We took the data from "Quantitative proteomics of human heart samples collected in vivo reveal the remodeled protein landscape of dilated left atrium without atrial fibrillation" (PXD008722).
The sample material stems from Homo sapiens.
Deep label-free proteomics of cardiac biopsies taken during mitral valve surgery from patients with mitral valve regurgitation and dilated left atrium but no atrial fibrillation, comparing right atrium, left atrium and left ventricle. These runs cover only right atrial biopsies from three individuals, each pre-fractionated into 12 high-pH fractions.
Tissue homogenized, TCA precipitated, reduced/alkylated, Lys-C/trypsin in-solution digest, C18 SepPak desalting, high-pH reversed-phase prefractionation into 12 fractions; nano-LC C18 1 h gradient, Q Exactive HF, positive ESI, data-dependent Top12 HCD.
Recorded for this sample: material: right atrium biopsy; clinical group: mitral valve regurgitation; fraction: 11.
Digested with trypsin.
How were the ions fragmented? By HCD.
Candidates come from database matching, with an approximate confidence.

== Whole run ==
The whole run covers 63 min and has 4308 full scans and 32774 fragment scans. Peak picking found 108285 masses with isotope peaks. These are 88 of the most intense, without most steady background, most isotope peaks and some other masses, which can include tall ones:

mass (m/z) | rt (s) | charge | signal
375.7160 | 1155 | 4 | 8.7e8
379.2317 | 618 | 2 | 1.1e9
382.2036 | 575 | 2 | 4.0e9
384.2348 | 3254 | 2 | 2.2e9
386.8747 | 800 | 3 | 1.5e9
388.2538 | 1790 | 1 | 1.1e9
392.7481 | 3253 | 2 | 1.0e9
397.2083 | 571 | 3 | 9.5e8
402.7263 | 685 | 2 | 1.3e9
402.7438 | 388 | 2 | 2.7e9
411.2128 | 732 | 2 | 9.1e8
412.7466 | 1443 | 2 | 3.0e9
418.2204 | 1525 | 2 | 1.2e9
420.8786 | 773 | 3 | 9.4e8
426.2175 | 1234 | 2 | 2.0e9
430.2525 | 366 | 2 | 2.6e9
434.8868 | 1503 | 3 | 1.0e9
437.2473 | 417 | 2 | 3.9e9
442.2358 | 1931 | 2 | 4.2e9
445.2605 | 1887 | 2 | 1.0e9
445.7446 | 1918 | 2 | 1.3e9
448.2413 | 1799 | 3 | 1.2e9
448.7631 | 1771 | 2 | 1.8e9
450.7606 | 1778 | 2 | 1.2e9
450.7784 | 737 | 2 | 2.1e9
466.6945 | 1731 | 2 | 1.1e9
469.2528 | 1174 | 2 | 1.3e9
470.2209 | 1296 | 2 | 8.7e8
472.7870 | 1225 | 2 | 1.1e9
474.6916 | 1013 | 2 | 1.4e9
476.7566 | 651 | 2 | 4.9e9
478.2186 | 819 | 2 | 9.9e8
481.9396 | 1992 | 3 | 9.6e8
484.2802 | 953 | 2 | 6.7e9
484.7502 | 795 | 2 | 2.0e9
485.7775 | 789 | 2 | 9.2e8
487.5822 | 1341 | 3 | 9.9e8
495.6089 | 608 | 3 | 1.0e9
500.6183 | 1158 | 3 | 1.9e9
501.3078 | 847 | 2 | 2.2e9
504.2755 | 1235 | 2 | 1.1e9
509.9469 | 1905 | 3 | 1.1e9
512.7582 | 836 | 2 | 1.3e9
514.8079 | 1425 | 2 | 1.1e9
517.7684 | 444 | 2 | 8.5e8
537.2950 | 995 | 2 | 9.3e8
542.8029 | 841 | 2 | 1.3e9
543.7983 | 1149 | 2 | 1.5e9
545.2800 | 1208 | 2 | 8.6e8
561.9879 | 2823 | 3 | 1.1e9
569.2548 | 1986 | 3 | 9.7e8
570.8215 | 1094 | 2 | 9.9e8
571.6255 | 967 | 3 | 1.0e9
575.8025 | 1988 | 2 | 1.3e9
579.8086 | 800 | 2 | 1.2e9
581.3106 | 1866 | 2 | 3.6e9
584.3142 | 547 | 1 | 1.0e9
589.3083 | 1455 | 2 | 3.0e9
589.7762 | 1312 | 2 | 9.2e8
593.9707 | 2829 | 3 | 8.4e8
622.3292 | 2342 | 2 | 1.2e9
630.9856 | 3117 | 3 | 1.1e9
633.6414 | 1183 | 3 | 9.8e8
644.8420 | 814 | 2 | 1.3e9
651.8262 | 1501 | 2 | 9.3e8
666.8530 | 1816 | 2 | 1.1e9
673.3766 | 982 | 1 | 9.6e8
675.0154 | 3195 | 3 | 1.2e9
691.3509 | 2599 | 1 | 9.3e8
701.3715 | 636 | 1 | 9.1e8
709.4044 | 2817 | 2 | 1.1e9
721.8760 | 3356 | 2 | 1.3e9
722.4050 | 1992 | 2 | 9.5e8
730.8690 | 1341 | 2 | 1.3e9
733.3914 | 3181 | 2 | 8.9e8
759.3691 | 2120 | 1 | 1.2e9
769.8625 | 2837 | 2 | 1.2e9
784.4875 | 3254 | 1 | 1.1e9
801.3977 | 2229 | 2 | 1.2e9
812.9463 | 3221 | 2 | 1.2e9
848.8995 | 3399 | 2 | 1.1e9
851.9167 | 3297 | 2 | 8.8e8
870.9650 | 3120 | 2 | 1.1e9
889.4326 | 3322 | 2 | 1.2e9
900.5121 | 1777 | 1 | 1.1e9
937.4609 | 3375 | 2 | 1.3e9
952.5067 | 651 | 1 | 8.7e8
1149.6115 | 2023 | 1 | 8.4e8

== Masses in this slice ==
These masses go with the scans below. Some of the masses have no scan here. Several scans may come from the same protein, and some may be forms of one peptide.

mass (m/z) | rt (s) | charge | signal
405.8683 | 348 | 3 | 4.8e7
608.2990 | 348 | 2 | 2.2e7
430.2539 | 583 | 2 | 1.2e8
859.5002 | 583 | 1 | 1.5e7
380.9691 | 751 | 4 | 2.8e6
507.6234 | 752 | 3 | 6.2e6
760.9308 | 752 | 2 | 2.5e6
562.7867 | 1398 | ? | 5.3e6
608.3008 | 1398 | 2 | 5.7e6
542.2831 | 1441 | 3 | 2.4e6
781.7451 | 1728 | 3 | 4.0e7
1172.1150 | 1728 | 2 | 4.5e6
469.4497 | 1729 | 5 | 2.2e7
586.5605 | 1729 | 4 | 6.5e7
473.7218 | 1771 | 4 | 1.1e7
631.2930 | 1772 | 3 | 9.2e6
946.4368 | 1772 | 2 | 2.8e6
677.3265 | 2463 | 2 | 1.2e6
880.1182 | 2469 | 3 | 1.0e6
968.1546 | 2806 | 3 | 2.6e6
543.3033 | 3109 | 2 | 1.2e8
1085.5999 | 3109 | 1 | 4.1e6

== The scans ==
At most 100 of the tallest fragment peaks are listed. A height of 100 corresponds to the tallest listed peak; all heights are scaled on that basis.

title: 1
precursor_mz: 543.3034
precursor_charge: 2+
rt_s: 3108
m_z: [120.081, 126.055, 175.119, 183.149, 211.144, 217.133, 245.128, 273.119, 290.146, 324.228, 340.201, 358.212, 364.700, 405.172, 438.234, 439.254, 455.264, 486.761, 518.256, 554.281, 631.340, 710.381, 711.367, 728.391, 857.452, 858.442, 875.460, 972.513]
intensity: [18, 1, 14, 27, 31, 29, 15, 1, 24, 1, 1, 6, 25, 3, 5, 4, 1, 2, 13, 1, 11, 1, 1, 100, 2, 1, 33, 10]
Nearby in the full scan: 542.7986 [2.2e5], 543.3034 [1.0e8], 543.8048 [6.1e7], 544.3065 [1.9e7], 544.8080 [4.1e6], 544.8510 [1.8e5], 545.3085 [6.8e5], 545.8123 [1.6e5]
Interpretation: LPFPIIDDR (99%)
Protein: Peroxiredoxin-6 (PRDX6, P30041)
Annotated peaks:
728.391 → y6
875.460 → y7
211.144 → b2
217.133 → internal PF-CO
183.149 → a2
364.700 → y6(2+)
290.146 → y2
120.081 → F immonium
245.128 → internal PF
175.119 → y1
518.256 → y4
631.340 → y5
972.513 → y8
358.212 → b3
438.234 → y7(2+)
439.254 → internal PIID
405.172 → y3
486.761 → y8(2+)
857.452 → y7-H2O
455.264 → b4
858.442 → y7-NH3
324.228 → internal PII
711.367 → y6-NH3
340.201 → b3-H2O
710.381 → y6-H2O
554.281 → internal PIIDD
273.119 → y2-NH3

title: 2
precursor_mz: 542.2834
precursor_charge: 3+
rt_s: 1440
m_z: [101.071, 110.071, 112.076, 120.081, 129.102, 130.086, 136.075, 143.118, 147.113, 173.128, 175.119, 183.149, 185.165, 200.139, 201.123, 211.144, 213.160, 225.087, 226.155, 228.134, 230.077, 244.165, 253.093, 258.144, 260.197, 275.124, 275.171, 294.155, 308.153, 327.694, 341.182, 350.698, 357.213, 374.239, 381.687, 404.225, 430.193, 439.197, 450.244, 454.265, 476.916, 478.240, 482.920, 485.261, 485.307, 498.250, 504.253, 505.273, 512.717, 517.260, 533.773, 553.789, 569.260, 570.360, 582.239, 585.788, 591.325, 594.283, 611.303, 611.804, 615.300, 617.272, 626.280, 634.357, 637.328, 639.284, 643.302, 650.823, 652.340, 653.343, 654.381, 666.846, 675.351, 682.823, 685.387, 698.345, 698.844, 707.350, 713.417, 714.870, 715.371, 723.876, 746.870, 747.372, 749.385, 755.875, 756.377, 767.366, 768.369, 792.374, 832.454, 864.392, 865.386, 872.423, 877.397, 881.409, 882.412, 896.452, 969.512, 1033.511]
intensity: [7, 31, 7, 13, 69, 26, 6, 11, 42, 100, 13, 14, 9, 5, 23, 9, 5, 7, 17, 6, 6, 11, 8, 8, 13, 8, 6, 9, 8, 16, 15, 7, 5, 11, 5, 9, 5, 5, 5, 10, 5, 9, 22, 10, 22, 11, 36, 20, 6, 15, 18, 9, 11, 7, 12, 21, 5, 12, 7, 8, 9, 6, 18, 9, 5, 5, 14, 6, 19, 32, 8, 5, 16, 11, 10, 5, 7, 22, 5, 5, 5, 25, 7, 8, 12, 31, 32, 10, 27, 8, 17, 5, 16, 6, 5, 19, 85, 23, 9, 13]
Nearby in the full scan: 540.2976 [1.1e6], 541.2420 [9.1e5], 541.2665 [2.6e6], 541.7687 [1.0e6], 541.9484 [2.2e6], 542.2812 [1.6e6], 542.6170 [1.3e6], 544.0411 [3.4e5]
Interpretation: LPKDHHFDM[Oxidation]INIK via the M+1 peak (99%)
Protein: NADH dehydrogenase [ubiquinone] 1 alpha subcomplex assembly factor 4 (NDUFAF4, Q9P032)
Annotated peaks:
129.102 → y1-H2O
147.113 → y1
504.253 → y12(3+)
756.377 → y12(2+) iso1
110.071 → H immonium
755.875 → y12(2+)
130.086 → y1-NH3
723.876 → y12-CH4SO(2+)
896.452 → y7
707.350 → y11(2+)
585.788 → y9(2+)
832.454 → y7-CH4SO
675.351 → y11-CH4SO(2+)
341.182 → internal PKD
517.260 → y8(2+)
643.302 → y10(2+)
183.149 → a2
120.081 → F immonium
260.197 → y2
1033.511 → y8
749.385 → y6
374.239 → y3
682.823 → b11(2+)
244.165 → y4(2+)
569.260 → b9(2+)
485.261 → y8-CH4SO(2+)
454.265 → b4
685.387 → y6-CH4SO
211.144 → b2
969.512 → y8-CH4SO
553.789 → y9-CH4SO(2+)
634.357 → y5
615.300 → internal PKDHH
478.240 → internal PKDH
611.804 → y10-CH4SO(2+) iso1
747.372 → y12-H2O(2+) iso1
698.844 → y11-H2O(2+) iso1
570.360 → y5-CH4SO
611.303 → y10-CH4SO(2+)
746.870 → y12-H2O(2+)
357.213 → y3-NH3
591.325 → b5
698.345 → y11-H2O(2+)

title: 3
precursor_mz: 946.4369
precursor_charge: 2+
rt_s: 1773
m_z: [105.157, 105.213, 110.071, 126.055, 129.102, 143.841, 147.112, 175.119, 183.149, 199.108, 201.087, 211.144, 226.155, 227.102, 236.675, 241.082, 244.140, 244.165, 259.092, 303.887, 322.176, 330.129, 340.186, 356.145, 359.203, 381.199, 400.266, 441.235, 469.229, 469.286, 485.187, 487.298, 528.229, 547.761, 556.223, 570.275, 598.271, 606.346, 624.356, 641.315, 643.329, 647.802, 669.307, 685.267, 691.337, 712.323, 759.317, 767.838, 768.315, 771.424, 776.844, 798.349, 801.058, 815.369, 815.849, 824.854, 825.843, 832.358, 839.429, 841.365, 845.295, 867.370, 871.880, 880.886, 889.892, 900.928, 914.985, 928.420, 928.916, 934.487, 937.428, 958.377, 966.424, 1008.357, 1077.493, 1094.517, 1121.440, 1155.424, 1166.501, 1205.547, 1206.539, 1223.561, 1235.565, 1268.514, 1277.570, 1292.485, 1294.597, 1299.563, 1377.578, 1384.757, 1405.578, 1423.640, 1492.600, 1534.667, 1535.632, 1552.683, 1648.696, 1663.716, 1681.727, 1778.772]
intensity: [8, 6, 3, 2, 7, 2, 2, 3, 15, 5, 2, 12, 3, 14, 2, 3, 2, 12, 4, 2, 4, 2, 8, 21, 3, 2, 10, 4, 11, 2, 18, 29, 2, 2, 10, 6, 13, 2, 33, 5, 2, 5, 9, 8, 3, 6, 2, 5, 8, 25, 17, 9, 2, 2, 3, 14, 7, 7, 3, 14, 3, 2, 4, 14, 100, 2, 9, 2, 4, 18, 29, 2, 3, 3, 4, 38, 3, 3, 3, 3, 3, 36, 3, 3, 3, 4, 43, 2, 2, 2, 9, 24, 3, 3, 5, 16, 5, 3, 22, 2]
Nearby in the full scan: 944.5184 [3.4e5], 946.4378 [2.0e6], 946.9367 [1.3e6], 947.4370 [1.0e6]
Interpretation: LPEEEAEC[Carbamidomethyl]YFHSRPK (99%)
Protein: Pyridoxine-5'-phosphate oxidase (PNPO, Q9NVS9)
Annotated peaks:
889.892 → y14(2+)
1294.597 → y10
1094.517 → y8
1223.561 → y9
624.356 → y5
937.428 → precursor-H2O(2+)
487.298 → y4
771.424 → y6
1423.640 → y11
1681.727 → y13
356.145 → internal PEE
934.487 → y7
485.187 → internal PEEE
776.844 → y12(2+)
1552.683 → y12
183.149 → a2
824.854 → b13(2+)
880.886 → y14-H2O(2+)
227.102 → internal PE
841.365 → y13(2+)
598.271 → b5
211.144 → b2
244.165 → y2
469.229 → b4
400.266 → y3
556.223 → internal PEEEA
1405.578 → b11
798.349 → b7
669.307 → b6
340.186 → b3
685.267 → internal PEEEAE
832.358 → y13-H2O(2+)
129.102 → y1-H2O
712.323 → y11(2+)
570.275 → a5
1648.696 → b13
199.108 → internal PE-CO
767.838 → y12-H2O(2+)
647.802 → y10(2+)
641.315 → a6
322.176 → b3-H2O
259.092 → internal EE
441.235 → a4
1077.493 → y8-NH3
110.071 → H immonium
1663.716 → y13-H2O
1268.514 → b10
1534.667 → y12-H2O
1121.440 → b9
815.849 → b13-H2O(2+)
1206.539 → y9-NH3
1492.600 → b12
226.155 → y2-H2O
1205.547 → y9-H2O
1277.570 → y10-NH3
241.082 → internal EE-H2O
330.129 → internal EEA
147.112 → y1
958.377 → b8
469.286 → y4-H2O
1377.578 → a11
1778.772 → y14
381.199 → internal HSR
547.761 → y8(2+)
606.346 → y5-H2O
244.140 → internal SR
201.087 → internal EA

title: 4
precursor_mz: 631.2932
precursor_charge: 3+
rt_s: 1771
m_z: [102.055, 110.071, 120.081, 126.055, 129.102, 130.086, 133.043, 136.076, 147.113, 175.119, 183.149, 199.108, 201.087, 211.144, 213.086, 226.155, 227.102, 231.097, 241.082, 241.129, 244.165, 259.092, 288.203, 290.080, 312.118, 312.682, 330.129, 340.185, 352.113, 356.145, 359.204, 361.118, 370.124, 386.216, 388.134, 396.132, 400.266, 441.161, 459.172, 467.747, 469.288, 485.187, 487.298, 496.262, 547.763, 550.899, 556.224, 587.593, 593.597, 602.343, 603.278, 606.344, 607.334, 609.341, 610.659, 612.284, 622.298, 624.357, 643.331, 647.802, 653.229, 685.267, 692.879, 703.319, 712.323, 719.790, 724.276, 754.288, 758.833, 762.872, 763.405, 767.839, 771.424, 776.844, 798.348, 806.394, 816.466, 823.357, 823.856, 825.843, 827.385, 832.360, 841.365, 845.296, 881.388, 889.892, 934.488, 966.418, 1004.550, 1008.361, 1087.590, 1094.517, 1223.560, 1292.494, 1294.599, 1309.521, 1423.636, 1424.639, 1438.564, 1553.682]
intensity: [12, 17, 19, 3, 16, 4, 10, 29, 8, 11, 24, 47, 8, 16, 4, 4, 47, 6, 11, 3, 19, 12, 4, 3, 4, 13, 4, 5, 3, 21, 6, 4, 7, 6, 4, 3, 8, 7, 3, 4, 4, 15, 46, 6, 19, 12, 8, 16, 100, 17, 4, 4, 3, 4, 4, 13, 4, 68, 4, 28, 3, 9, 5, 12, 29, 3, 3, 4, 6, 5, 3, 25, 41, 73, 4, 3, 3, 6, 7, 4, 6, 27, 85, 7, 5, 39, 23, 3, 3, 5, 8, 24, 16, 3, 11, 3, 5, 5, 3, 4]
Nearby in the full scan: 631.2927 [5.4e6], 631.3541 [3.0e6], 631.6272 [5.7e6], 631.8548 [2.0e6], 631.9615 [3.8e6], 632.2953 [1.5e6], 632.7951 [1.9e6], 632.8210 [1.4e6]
Same neutral mass as scan 3, in a different charge state and at about the same time. The peaks in common include scan 3's y9, y10, y10(2+), y11, y11(2+), y12(2+), y13(2+) and y14(2+).
Interpretation: LPEEEAEC[Carbamidomethyl]YFHSRPK (99%)
Protein: Pyridoxine-5'-phosphate oxidase (PNPO, Q9NVS9)
Annotated peaks:
593.597 → y14(3+)
841.365 → y13(2+)
776.844 → y12(2+)
624.357 → y5
199.108 → internal PE-CO
227.102 → internal PE
487.298 → y4
771.424 → y6
889.892 → y14(2+)
712.323 → y11(2+)
136.076 → Y immonium
647.802 → y10(2+)
832.360 → y13-H2O(2+)
767.839 → y12-H2O(2+)
1094.517 → y8
183.149 → a2
934.488 → y7
356.145 → internal PEE
244.165 → y2
120.081 → F immonium
547.763 → y8(2+)
110.071 → H immonium
129.102 → y1-H2O
211.144 → b2
1223.560 → y9
485.187 → internal PEEE
312.682 → y5(2+)
612.284 → y9(2+)
259.092 → internal EE
102.055 → E immonium
703.319 → y11-H2O(2+)
1294.599 → y10
241.082 → internal EE-H2O
133.043 → C(cam) immonium
685.267 → internal PEEEAE
147.113 → y1
201.087 → internal EA
400.266 → y3
556.224 → internal PEEEA
370.124 → internal EEE-H2O
231.097 → internal EE-CO
386.216 → y6(2+)
340.185 → b3
1424.639 → y11 iso1
1423.636 → y11
388.134 → internal EEE
330.129 → internal EEA
467.747 → y7(2+)
606.344 → y5-H2O
798.348 → b7
312.118 → internal EEA-H2O
361.118 → internal AEC[Carbamidomethyl]
603.278 → y9-H2O(2+)
226.155 → y2-H2O
469.288 → y4-H2O
130.086 → y1-NH3
459.172 → internal EEEA
290.080 → internal EC[Carbamidomethyl]
607.334 → y5-NH3

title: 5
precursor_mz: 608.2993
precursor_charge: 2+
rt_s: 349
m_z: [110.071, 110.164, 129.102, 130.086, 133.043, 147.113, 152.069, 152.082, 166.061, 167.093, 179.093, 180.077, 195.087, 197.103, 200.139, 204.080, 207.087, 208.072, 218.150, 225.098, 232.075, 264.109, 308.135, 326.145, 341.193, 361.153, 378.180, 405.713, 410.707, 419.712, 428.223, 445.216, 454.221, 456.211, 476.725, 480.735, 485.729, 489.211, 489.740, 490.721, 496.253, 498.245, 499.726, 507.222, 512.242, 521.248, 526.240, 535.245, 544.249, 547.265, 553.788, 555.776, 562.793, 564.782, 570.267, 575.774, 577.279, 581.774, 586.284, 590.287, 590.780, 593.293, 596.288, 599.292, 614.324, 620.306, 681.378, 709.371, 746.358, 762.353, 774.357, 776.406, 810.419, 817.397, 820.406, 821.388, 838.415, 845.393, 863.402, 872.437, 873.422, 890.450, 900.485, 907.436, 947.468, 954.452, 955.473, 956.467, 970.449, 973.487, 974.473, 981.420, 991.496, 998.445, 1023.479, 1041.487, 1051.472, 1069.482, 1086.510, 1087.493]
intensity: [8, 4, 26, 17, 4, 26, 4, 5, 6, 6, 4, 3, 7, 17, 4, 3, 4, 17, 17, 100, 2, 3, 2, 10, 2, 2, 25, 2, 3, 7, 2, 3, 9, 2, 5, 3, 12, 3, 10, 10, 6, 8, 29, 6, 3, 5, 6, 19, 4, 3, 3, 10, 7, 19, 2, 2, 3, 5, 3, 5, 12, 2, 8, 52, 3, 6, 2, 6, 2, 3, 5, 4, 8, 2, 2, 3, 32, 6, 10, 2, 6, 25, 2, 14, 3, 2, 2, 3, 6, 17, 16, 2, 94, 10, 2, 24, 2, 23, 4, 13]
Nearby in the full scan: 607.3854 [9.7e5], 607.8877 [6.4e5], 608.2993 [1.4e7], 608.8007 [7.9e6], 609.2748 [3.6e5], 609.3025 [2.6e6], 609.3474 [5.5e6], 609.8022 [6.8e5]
Interpretation: SHTNRLEC[Carbamidomethyl]AK (99%)
Protein: Extracellular matrix protein 1 (ECM1, Q16610)
Annotated peaks:
225.098 → b2
991.496 → y8
599.292 → precursor-H2O(2+)
838.415 → b7
499.726 → b8(2+)
129.102 → y1-H2O
147.113 → y1
890.450 → y7
378.180 → y3
1041.487 → a9
1069.482 → b9
564.782 → y9(2+)
535.245 → b9(2+)
130.086 → y1-NH3
973.487 → y8-H2O
197.103 → a2
218.150 → y2
974.473 → y8-NH3
490.721 → b8-H2O(2+)
998.445 → b8
326.145 → b3
555.776 → y9-H2O(2+)
810.419 → a7
596.288 → b5
110.071 → H immonium
419.712 → b7(2+)
507.222 → y4
709.371 → b6
620.306 → y5
873.422 → y7-NH3
970.449 → a8
526.240 → b9-H2O(2+)
496.253 → y8(2+)
207.087 → b2-H2O
776.406 → y6
200.139 → y2-H2O
133.043 → C(cam) immonium
489.211 → y4-H2O
821.388 → b7-NH3
204.080 → internal C[Carbamidomethyl]A-CO
410.707 → b7-H2O(2+)
308.135 → b3-H2O
681.378 → a6
232.075 → internal C[Carbamidomethyl]A
820.406 → b7-H2O
872.437 → y7-H2O
1051.472 → b9-H2O
361.153 → y3-NH3
981.420 → b8-NH3

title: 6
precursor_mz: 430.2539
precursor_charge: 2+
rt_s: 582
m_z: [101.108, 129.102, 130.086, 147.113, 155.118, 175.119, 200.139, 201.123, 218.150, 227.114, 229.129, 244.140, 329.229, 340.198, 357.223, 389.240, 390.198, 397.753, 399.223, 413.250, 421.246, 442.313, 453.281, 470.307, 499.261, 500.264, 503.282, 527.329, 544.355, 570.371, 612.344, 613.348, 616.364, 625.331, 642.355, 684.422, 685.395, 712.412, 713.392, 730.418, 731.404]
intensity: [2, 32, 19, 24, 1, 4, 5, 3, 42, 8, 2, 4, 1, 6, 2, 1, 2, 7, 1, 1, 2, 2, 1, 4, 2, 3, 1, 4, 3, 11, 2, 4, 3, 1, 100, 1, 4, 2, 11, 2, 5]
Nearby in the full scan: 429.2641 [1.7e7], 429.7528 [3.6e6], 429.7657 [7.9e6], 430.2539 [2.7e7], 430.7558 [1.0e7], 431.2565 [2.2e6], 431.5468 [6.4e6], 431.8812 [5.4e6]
Interpretation: SRLLGDAK (99%)
Protein: Transforming growth factor-beta-induced protein ig-h3 (TGFBI, Q15582)
Annotated peaks:
642.355 → b6
218.150 → y2
129.102 → y1-H2O
147.113 → y1
130.086 → y1-NH3
713.392 → b7
227.114 → b2-NH3
340.198 → b3-NH3
200.139 → y2-H2O
244.140 → b2
470.307 → b4
685.395 → a7
527.329 → b5
201.123 → y2-NH3
616.364 → y6
421.246 → precursor-H2O(2+)
442.313 → a4
390.198 → y4
357.223 → b3
101.108 → K immonium
503.282 → y5
399.223 → internal LLGD
625.331 → b6-NH3
329.229 → a3
453.281 → b4-NH3

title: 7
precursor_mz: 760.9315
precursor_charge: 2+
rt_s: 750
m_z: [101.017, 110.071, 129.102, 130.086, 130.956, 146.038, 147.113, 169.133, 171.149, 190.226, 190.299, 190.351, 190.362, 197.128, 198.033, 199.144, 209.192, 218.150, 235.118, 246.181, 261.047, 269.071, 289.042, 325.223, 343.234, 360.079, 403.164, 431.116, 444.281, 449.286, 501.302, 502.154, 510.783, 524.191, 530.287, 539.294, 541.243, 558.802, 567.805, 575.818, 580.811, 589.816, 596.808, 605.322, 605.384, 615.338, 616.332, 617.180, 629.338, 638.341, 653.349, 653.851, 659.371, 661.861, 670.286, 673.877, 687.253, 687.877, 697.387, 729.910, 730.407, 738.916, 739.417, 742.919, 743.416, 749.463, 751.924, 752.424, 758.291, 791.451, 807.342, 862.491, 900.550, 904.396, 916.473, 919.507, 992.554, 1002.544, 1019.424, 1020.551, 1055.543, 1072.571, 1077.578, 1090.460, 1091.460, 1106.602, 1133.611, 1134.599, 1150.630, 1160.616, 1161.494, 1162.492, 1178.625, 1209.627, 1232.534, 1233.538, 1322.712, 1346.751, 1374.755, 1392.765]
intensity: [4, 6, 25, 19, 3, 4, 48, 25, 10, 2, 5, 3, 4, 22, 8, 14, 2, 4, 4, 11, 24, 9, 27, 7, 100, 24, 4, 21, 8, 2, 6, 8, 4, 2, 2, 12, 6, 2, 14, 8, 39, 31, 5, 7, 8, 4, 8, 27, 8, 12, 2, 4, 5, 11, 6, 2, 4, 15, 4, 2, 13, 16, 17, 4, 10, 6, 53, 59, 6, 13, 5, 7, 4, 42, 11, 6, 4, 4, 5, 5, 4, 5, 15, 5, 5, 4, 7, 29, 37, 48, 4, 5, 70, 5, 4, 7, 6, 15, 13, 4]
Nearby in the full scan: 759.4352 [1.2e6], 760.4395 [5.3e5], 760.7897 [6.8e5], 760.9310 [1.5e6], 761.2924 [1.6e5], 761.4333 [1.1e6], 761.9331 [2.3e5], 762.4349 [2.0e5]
Interpretation: VVLHRGEAGTGTPVK (99%)
Protein: 5-oxoprolinase (OPLAH, O14841)
Annotated peaks:
343.234 → y3
1178.625 → b12
752.424 → precursor-H2O(2+) iso1
751.924 → precursor-H2O(2+)
147.113 → y1
1160.616 → b12-H2O
580.811 → b12-H2O(2+)
1150.630 → a12
589.816 → b12(2+)
169.133 → internal PV-CO
129.102 → y1-H2O
197.128 → internal PV
130.086 → y1-NH3
1346.751 → a14
687.877 → b14(2+)
1077.578 → b11
199.144 → b2
1374.755 → b14
791.451 → b7
730.407 → y8
539.294 → b11(2+)
638.341 → b13(2+)
661.861 → y13(2+)
916.473 → y10
246.181 → y2
171.149 → a2
629.338 → b13-H2O(2+)
605.384 → b5
444.281 → y4
605.322 → y12(2+)
325.223 → y3-H2O
862.491 → b8
919.507 → b9
1322.712 → y13
110.071 → H immonium
501.302 → y5
1209.627 → y12
596.808 → y12-NH3(2+)
1072.571 → y11
1020.551 → b10
659.371 → y7
1055.543 → y11-NH3
1002.544 → b10-H2O
510.783 → b10(2+)
530.287 → b11-H2O(2+)
449.286 → b4
653.349 → y13-NH3(2+)

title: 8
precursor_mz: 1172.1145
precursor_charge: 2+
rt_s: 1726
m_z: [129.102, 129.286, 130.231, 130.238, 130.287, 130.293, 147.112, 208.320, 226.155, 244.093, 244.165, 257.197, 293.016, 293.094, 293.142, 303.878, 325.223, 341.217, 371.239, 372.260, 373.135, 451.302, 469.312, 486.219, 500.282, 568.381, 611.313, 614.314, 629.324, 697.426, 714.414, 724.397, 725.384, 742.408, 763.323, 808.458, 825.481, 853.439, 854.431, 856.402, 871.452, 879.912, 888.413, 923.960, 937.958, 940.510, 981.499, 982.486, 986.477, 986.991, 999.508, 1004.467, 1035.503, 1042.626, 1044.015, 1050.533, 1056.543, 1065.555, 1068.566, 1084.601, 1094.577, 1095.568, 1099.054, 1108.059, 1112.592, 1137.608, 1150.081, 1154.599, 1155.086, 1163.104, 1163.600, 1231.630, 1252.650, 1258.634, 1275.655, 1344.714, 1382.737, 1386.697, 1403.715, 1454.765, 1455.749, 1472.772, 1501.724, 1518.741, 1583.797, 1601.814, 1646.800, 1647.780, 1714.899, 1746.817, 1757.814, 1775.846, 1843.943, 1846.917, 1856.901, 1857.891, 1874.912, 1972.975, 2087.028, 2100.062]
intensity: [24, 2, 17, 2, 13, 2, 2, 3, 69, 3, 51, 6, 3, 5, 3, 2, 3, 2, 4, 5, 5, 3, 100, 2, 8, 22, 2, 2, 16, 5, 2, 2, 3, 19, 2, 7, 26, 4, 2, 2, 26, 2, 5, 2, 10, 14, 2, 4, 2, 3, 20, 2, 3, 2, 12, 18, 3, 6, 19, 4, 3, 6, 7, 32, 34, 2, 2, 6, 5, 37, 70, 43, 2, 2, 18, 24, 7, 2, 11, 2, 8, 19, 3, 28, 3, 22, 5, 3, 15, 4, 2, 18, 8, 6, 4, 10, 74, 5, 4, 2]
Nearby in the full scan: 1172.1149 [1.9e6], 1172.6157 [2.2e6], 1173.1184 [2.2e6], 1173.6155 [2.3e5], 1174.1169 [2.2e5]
Interpretation: KKNEELEQLYQDQEVPKPK (99%)
Protein: Pyridoxine-5'-phosphate oxidase (PNPO, Q9NVS9)
Annotated peaks:
469.312 → y4
1874.912 → b15
1163.600 → precursor-NH3(2+)
226.155 → y2-H2O
244.165 → y2
1231.630 → y10
1163.104 → precursor-H2O(2+)
1112.592 → b9
1108.059 → y18(2+)
1518.741 → b12
825.481 → y7
871.452 → b7
1344.714 → y11
129.102 → y1-H2O
1601.814 → y13
568.381 → y5
999.508 → b8
1472.772 → y12
742.408 → b6
1068.566 → y9
1775.846 → b14
1275.655 → b10
1050.533 → b17(2+)
629.324 → b5
1714.899 → y14
940.510 → y8
1044.015 → y17(2+)
1403.715 → b11
1857.891 → b15-NH3
937.958 → b15(2+)
500.282 → b4
1843.943 → y15
1455.749 → y12-NH3
808.458 → y7-NH3
1099.054 → b18(2+)
1846.917 → a15
257.197 → b2
1095.568 → b9-NH3
372.260 → y3
1972.975 → y16
1646.800 → b13
697.426 → y6
373.135 → internal NEE
371.239 → b3
1856.901 → b15-H2O
2087.028 → y17
853.439 → b7-H2O
1084.601 → a9
982.486 → b8-NH3
1501.724 → b12-NH3
325.223 → internal VPK
451.302 → y4-H2O
244.093 → internal NE
1583.797 → y13-H2O
725.384 → b6-NH3
1094.577 → b9-H2O
1035.503 → y17-NH3(2+)
986.991 → y16(2+)
714.414 → a6
724.397 → b6-H2O
986.477 → b16(2+)
854.431 → b7-NH3
611.313 → b5-H2O
981.499 → b8-H2O
1454.765 → y12-H2O
486.219 → internal NEEL
1386.697 → b11-NH3
1258.634 → b10-NH3
879.912 → b14-NH3(2+)
147.112 → y1
2100.062 → b17

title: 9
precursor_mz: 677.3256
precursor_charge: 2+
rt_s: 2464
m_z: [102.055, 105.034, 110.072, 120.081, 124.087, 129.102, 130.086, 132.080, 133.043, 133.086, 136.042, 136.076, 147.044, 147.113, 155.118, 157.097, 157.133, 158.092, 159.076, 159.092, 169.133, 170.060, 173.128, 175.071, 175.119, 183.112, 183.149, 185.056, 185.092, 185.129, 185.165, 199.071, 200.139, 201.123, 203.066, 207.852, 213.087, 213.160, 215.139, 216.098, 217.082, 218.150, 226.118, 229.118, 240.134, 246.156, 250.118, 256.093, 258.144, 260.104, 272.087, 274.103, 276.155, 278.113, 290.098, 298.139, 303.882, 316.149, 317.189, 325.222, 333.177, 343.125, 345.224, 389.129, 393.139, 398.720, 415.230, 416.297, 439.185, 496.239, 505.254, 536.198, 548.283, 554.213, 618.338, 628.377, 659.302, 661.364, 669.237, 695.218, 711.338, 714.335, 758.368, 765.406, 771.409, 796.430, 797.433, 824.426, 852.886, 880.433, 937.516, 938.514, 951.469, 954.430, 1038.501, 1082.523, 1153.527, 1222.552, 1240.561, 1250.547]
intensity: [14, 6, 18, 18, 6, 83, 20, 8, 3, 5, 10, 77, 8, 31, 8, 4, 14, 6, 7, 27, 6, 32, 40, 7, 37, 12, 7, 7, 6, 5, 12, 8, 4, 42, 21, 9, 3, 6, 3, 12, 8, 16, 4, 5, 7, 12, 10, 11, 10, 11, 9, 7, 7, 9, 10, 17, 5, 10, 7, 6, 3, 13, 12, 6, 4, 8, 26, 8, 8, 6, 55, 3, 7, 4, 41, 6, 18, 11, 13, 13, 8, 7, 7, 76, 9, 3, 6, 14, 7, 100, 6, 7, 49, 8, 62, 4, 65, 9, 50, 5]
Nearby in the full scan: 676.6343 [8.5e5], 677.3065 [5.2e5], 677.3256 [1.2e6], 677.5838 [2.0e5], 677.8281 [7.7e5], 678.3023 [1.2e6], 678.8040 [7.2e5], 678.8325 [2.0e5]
Interpretation: LSDSADFIC[Carbamidomethyl]VAR (99%)
Protein: Immunoglobulin superfamily member 10 (IGSF10, Q6WRI0)
Annotated peaks:
880.433 → y7
765.406 → y6
1153.527 → y10
1038.501 → y9
505.254 → y4
1240.561 → y11
951.469 → y8
201.123 → b2
618.338 → y5
173.128 → a2
175.119 → y1
203.066 → internal SD
120.081 → F immonium
298.139 → b3-H2O
246.156 → y2
345.224 → y3
183.112 → b2-H2O
260.104 → internal C[Carbamidomethyl]V
256.093 → internal DSA-H2O
290.098 → internal SDS
316.149 → b3
272.087 → internal SDS-H2O
1222.552 → y11-H2O
159.076 → internal SA
175.071 → internal SD-CO
274.103 → internal DSA
185.056 → internal SD-H2O
389.129 → internal DSAD
158.092 → y1-NH3
133.043 → C(cam) immonium

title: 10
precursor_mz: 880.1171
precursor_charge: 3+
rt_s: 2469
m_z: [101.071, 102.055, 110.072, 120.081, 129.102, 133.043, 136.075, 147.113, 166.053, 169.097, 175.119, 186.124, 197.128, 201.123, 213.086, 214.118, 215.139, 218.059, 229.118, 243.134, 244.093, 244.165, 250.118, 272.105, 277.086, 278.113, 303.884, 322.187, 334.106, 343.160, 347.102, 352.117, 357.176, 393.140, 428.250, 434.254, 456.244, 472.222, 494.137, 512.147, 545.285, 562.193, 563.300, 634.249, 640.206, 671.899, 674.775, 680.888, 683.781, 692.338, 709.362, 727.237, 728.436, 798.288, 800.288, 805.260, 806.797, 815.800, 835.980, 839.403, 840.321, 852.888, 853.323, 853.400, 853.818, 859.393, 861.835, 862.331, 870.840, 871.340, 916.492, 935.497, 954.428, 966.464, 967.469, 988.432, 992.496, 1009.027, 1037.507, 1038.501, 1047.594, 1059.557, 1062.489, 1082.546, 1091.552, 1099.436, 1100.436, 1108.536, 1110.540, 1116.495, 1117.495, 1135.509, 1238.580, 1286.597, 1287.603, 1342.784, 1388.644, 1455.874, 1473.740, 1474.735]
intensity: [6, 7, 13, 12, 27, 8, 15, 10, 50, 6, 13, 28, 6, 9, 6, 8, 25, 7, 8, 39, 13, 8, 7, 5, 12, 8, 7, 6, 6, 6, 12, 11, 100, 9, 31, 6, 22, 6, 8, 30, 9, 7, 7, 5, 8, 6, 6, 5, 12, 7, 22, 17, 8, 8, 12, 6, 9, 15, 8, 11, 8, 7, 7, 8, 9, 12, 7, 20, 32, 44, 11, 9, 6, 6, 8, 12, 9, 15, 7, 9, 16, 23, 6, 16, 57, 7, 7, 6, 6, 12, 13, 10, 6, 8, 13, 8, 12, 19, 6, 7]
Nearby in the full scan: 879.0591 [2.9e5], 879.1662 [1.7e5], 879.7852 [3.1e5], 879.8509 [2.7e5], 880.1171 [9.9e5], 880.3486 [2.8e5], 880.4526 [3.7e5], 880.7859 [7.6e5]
Interpretation: IENVPTGPNNKPKLPVVISQC[Carbamidomethyl]GEM[Oxidation] via the M+1 peak (99%)
Protein: Peptidyl-prolyl cis-trans isomerase H (PPIH, O43447)
Annotated peaks:
357.176 → b3
1091.552 → y20(2+)
166.053 → y1
243.134 → b2
428.250 → a4
512.147 → y4
215.139 → a2
1059.557 → y20-CH4SO(2+)
456.244 → b4
727.237 → y6
1082.546 → y20-H2O(2+)
1117.495 → y10-H2O
277.086 → y2-H2O
347.102 → internal C[Carbamidomethyl]GE
352.117 → y3
1135.509 → y10
992.496 → y18(2+)
494.137 → y4-H2O
840.321 → y7
640.206 → y5
133.043 → C(cam) immonium
102.055 → E immonium
1474.735 → y13 iso1
1473.740 → y13
101.071 → Q immonium
343.160 → internal ENV
334.106 → y3-H2O

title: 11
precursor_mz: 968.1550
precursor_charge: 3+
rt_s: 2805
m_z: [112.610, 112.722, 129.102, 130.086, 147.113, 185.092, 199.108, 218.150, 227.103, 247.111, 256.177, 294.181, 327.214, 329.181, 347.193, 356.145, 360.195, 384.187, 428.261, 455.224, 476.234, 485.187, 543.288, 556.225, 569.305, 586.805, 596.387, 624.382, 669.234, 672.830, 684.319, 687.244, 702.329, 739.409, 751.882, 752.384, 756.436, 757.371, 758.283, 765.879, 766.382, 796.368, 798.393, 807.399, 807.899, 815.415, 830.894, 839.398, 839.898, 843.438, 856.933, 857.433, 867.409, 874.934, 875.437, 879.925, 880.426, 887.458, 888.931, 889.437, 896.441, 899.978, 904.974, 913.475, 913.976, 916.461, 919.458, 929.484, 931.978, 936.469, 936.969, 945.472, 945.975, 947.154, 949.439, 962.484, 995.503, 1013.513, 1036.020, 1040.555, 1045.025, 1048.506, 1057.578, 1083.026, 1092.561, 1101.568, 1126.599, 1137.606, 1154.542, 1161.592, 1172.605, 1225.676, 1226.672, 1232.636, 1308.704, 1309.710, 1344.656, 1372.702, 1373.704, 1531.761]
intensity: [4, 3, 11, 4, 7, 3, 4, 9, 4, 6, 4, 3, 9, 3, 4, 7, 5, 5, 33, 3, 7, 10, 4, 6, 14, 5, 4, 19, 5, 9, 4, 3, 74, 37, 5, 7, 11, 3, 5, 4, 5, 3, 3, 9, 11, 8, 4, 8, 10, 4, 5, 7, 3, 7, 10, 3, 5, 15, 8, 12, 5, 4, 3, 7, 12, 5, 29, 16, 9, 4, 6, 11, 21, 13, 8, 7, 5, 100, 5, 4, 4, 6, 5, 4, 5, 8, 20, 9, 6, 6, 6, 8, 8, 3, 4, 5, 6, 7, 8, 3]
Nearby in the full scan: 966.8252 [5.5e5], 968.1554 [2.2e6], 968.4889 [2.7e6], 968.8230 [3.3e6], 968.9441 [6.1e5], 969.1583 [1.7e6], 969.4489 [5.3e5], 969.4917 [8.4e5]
Interpretation: RVATPVDW[Trp->Kynurenin]KDGDSVM[Oxidation]VLPTIPEEEAK (90%)
Protein: Peroxiredoxin-6 (PRDX6, P30041)
Annotated peaks:
1013.513 → y9
702.329 → y6
739.409 → b7
428.261 → b4
945.975 → b17(2+) iso1
1126.599 → y10
624.382 → b6
929.484 → b8
889.437 → b16(2+) iso1
129.102 → y1-H2O
945.472 → b17(2+)
485.187 → internal PEEE
839.898 → b15(2+) iso1
672.830 → b12(2+)
218.150 → y2
327.214 → b3
888.931 → b16(2+)
1226.672 → y11 iso1
1225.676 → y11
1373.704 → y12 iso1
815.415 → y7
839.398 → b15(2+)
962.484 → precursor-NH3(3+)
147.113 → y1
476.234 → y4
1372.702 → y12
356.145 → internal PEE
556.225 → internal PEEEA
247.111 → internal VM[Oxidation]
936.969 → b17-NH3(2+)
1344.656 → b12
1172.605 → b10
995.503 → y9-H2O
916.461 → y8
880.426 → b16-NH3(2+)
1057.578 → b9
766.382 → b14(2+) iso1
1036.020 → b19-NH3(2+)
586.805 → b10(2+)
1092.561 → b20-NH3(2+)
360.195 → internal M[Oxidation]VL
1309.710 → y12-CH4SO iso1
227.103 → internal PE
765.879 → b14(2+)
1040.555 → b9-NH3
347.193 → y3
130.086 → y1-NH3
1308.704 → y12-CH4SO
684.319 → y6-H2O
596.387 → a6
256.177 → b2
199.108 → internal TP
936.469 → b17-H2O(2+)
757.371 → b14-NH3(2+)
798.393 → y7-NH3
329.181 → y3-H2O
879.925 → b16-H2O(2+)

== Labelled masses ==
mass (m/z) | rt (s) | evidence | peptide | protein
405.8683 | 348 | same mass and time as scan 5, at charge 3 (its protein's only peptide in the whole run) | SHTNRLEC[Carbamidomethyl]AK | ECM1 (rests on one peptide)
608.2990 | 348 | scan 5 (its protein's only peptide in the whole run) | SHTNRLEC[Carbamidomethyl]AK | ECM1 (rests on one peptide)
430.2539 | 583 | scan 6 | SRLLGDAK | TGFBI
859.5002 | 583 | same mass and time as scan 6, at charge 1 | SRLLGDAK | TGFBI
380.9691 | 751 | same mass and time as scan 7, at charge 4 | VVLHRGEAGTGTPVK | OPLAH
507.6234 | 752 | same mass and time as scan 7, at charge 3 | VVLHRGEAGTGTPVK | OPLAH
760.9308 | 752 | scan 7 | VVLHRGEAGTGTPVK | OPLAH
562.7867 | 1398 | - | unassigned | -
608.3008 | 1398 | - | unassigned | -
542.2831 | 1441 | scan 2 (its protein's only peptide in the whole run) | LPKDHHFDM[Oxidation]INIK via the M+1 peak | NDUFAF4 (rests on one peptide)
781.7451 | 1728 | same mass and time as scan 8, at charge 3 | KKNEELEQLYQDQEVPKPK | PNPO
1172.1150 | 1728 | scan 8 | KKNEELEQLYQDQEVPKPK | PNPO
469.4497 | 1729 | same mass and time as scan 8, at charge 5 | KKNEELEQLYQDQEVPKPK | PNPO
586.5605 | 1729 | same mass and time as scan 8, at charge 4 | KKNEELEQLYQDQEVPKPK | PNPO
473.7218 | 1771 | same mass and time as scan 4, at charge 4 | LPEEEAEC[Carbamidomethyl]YFHSRPK | PNPO
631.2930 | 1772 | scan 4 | LPEEEAEC[Carbamidomethyl]YFHSRPK | PNPO
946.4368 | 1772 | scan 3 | LPEEEAEC[Carbamidomethyl]YFHSRPK | PNPO
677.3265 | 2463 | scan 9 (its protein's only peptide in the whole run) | LSDSADFIC[Carbamidomethyl]VAR | IGSF10 (rests on one peptide)
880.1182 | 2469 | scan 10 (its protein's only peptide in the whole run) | IENVPTGPNNKPKLPVVISQC[Carbamidomethyl]GEM[Oxidation] via the M+1 peak | PPIH (rests on one peptide)
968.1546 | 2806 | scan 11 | RVATPVDW[Trp->Kynurenin]KDGDSVM[Oxidation]VLPTIPEEEAK | PRDX6
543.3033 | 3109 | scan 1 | LPFPIIDDR | PRDX6
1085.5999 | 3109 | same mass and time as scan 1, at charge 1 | LPFPIIDDR | PRDX6

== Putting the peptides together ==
- Scans 1 and 11: 2 peptides of Peroxiredoxin-6 (PRDX6, P30041). These scans cover residues 98-106 and 174-199 of its 224 residues.
- Scans 3, 4 and 8: 2 peptides of Pyridoxine-5'-phosphate oxidase (PNPO, Q9NVS9). These scans cover residues 149-163 and 186-204 of its 261 residues.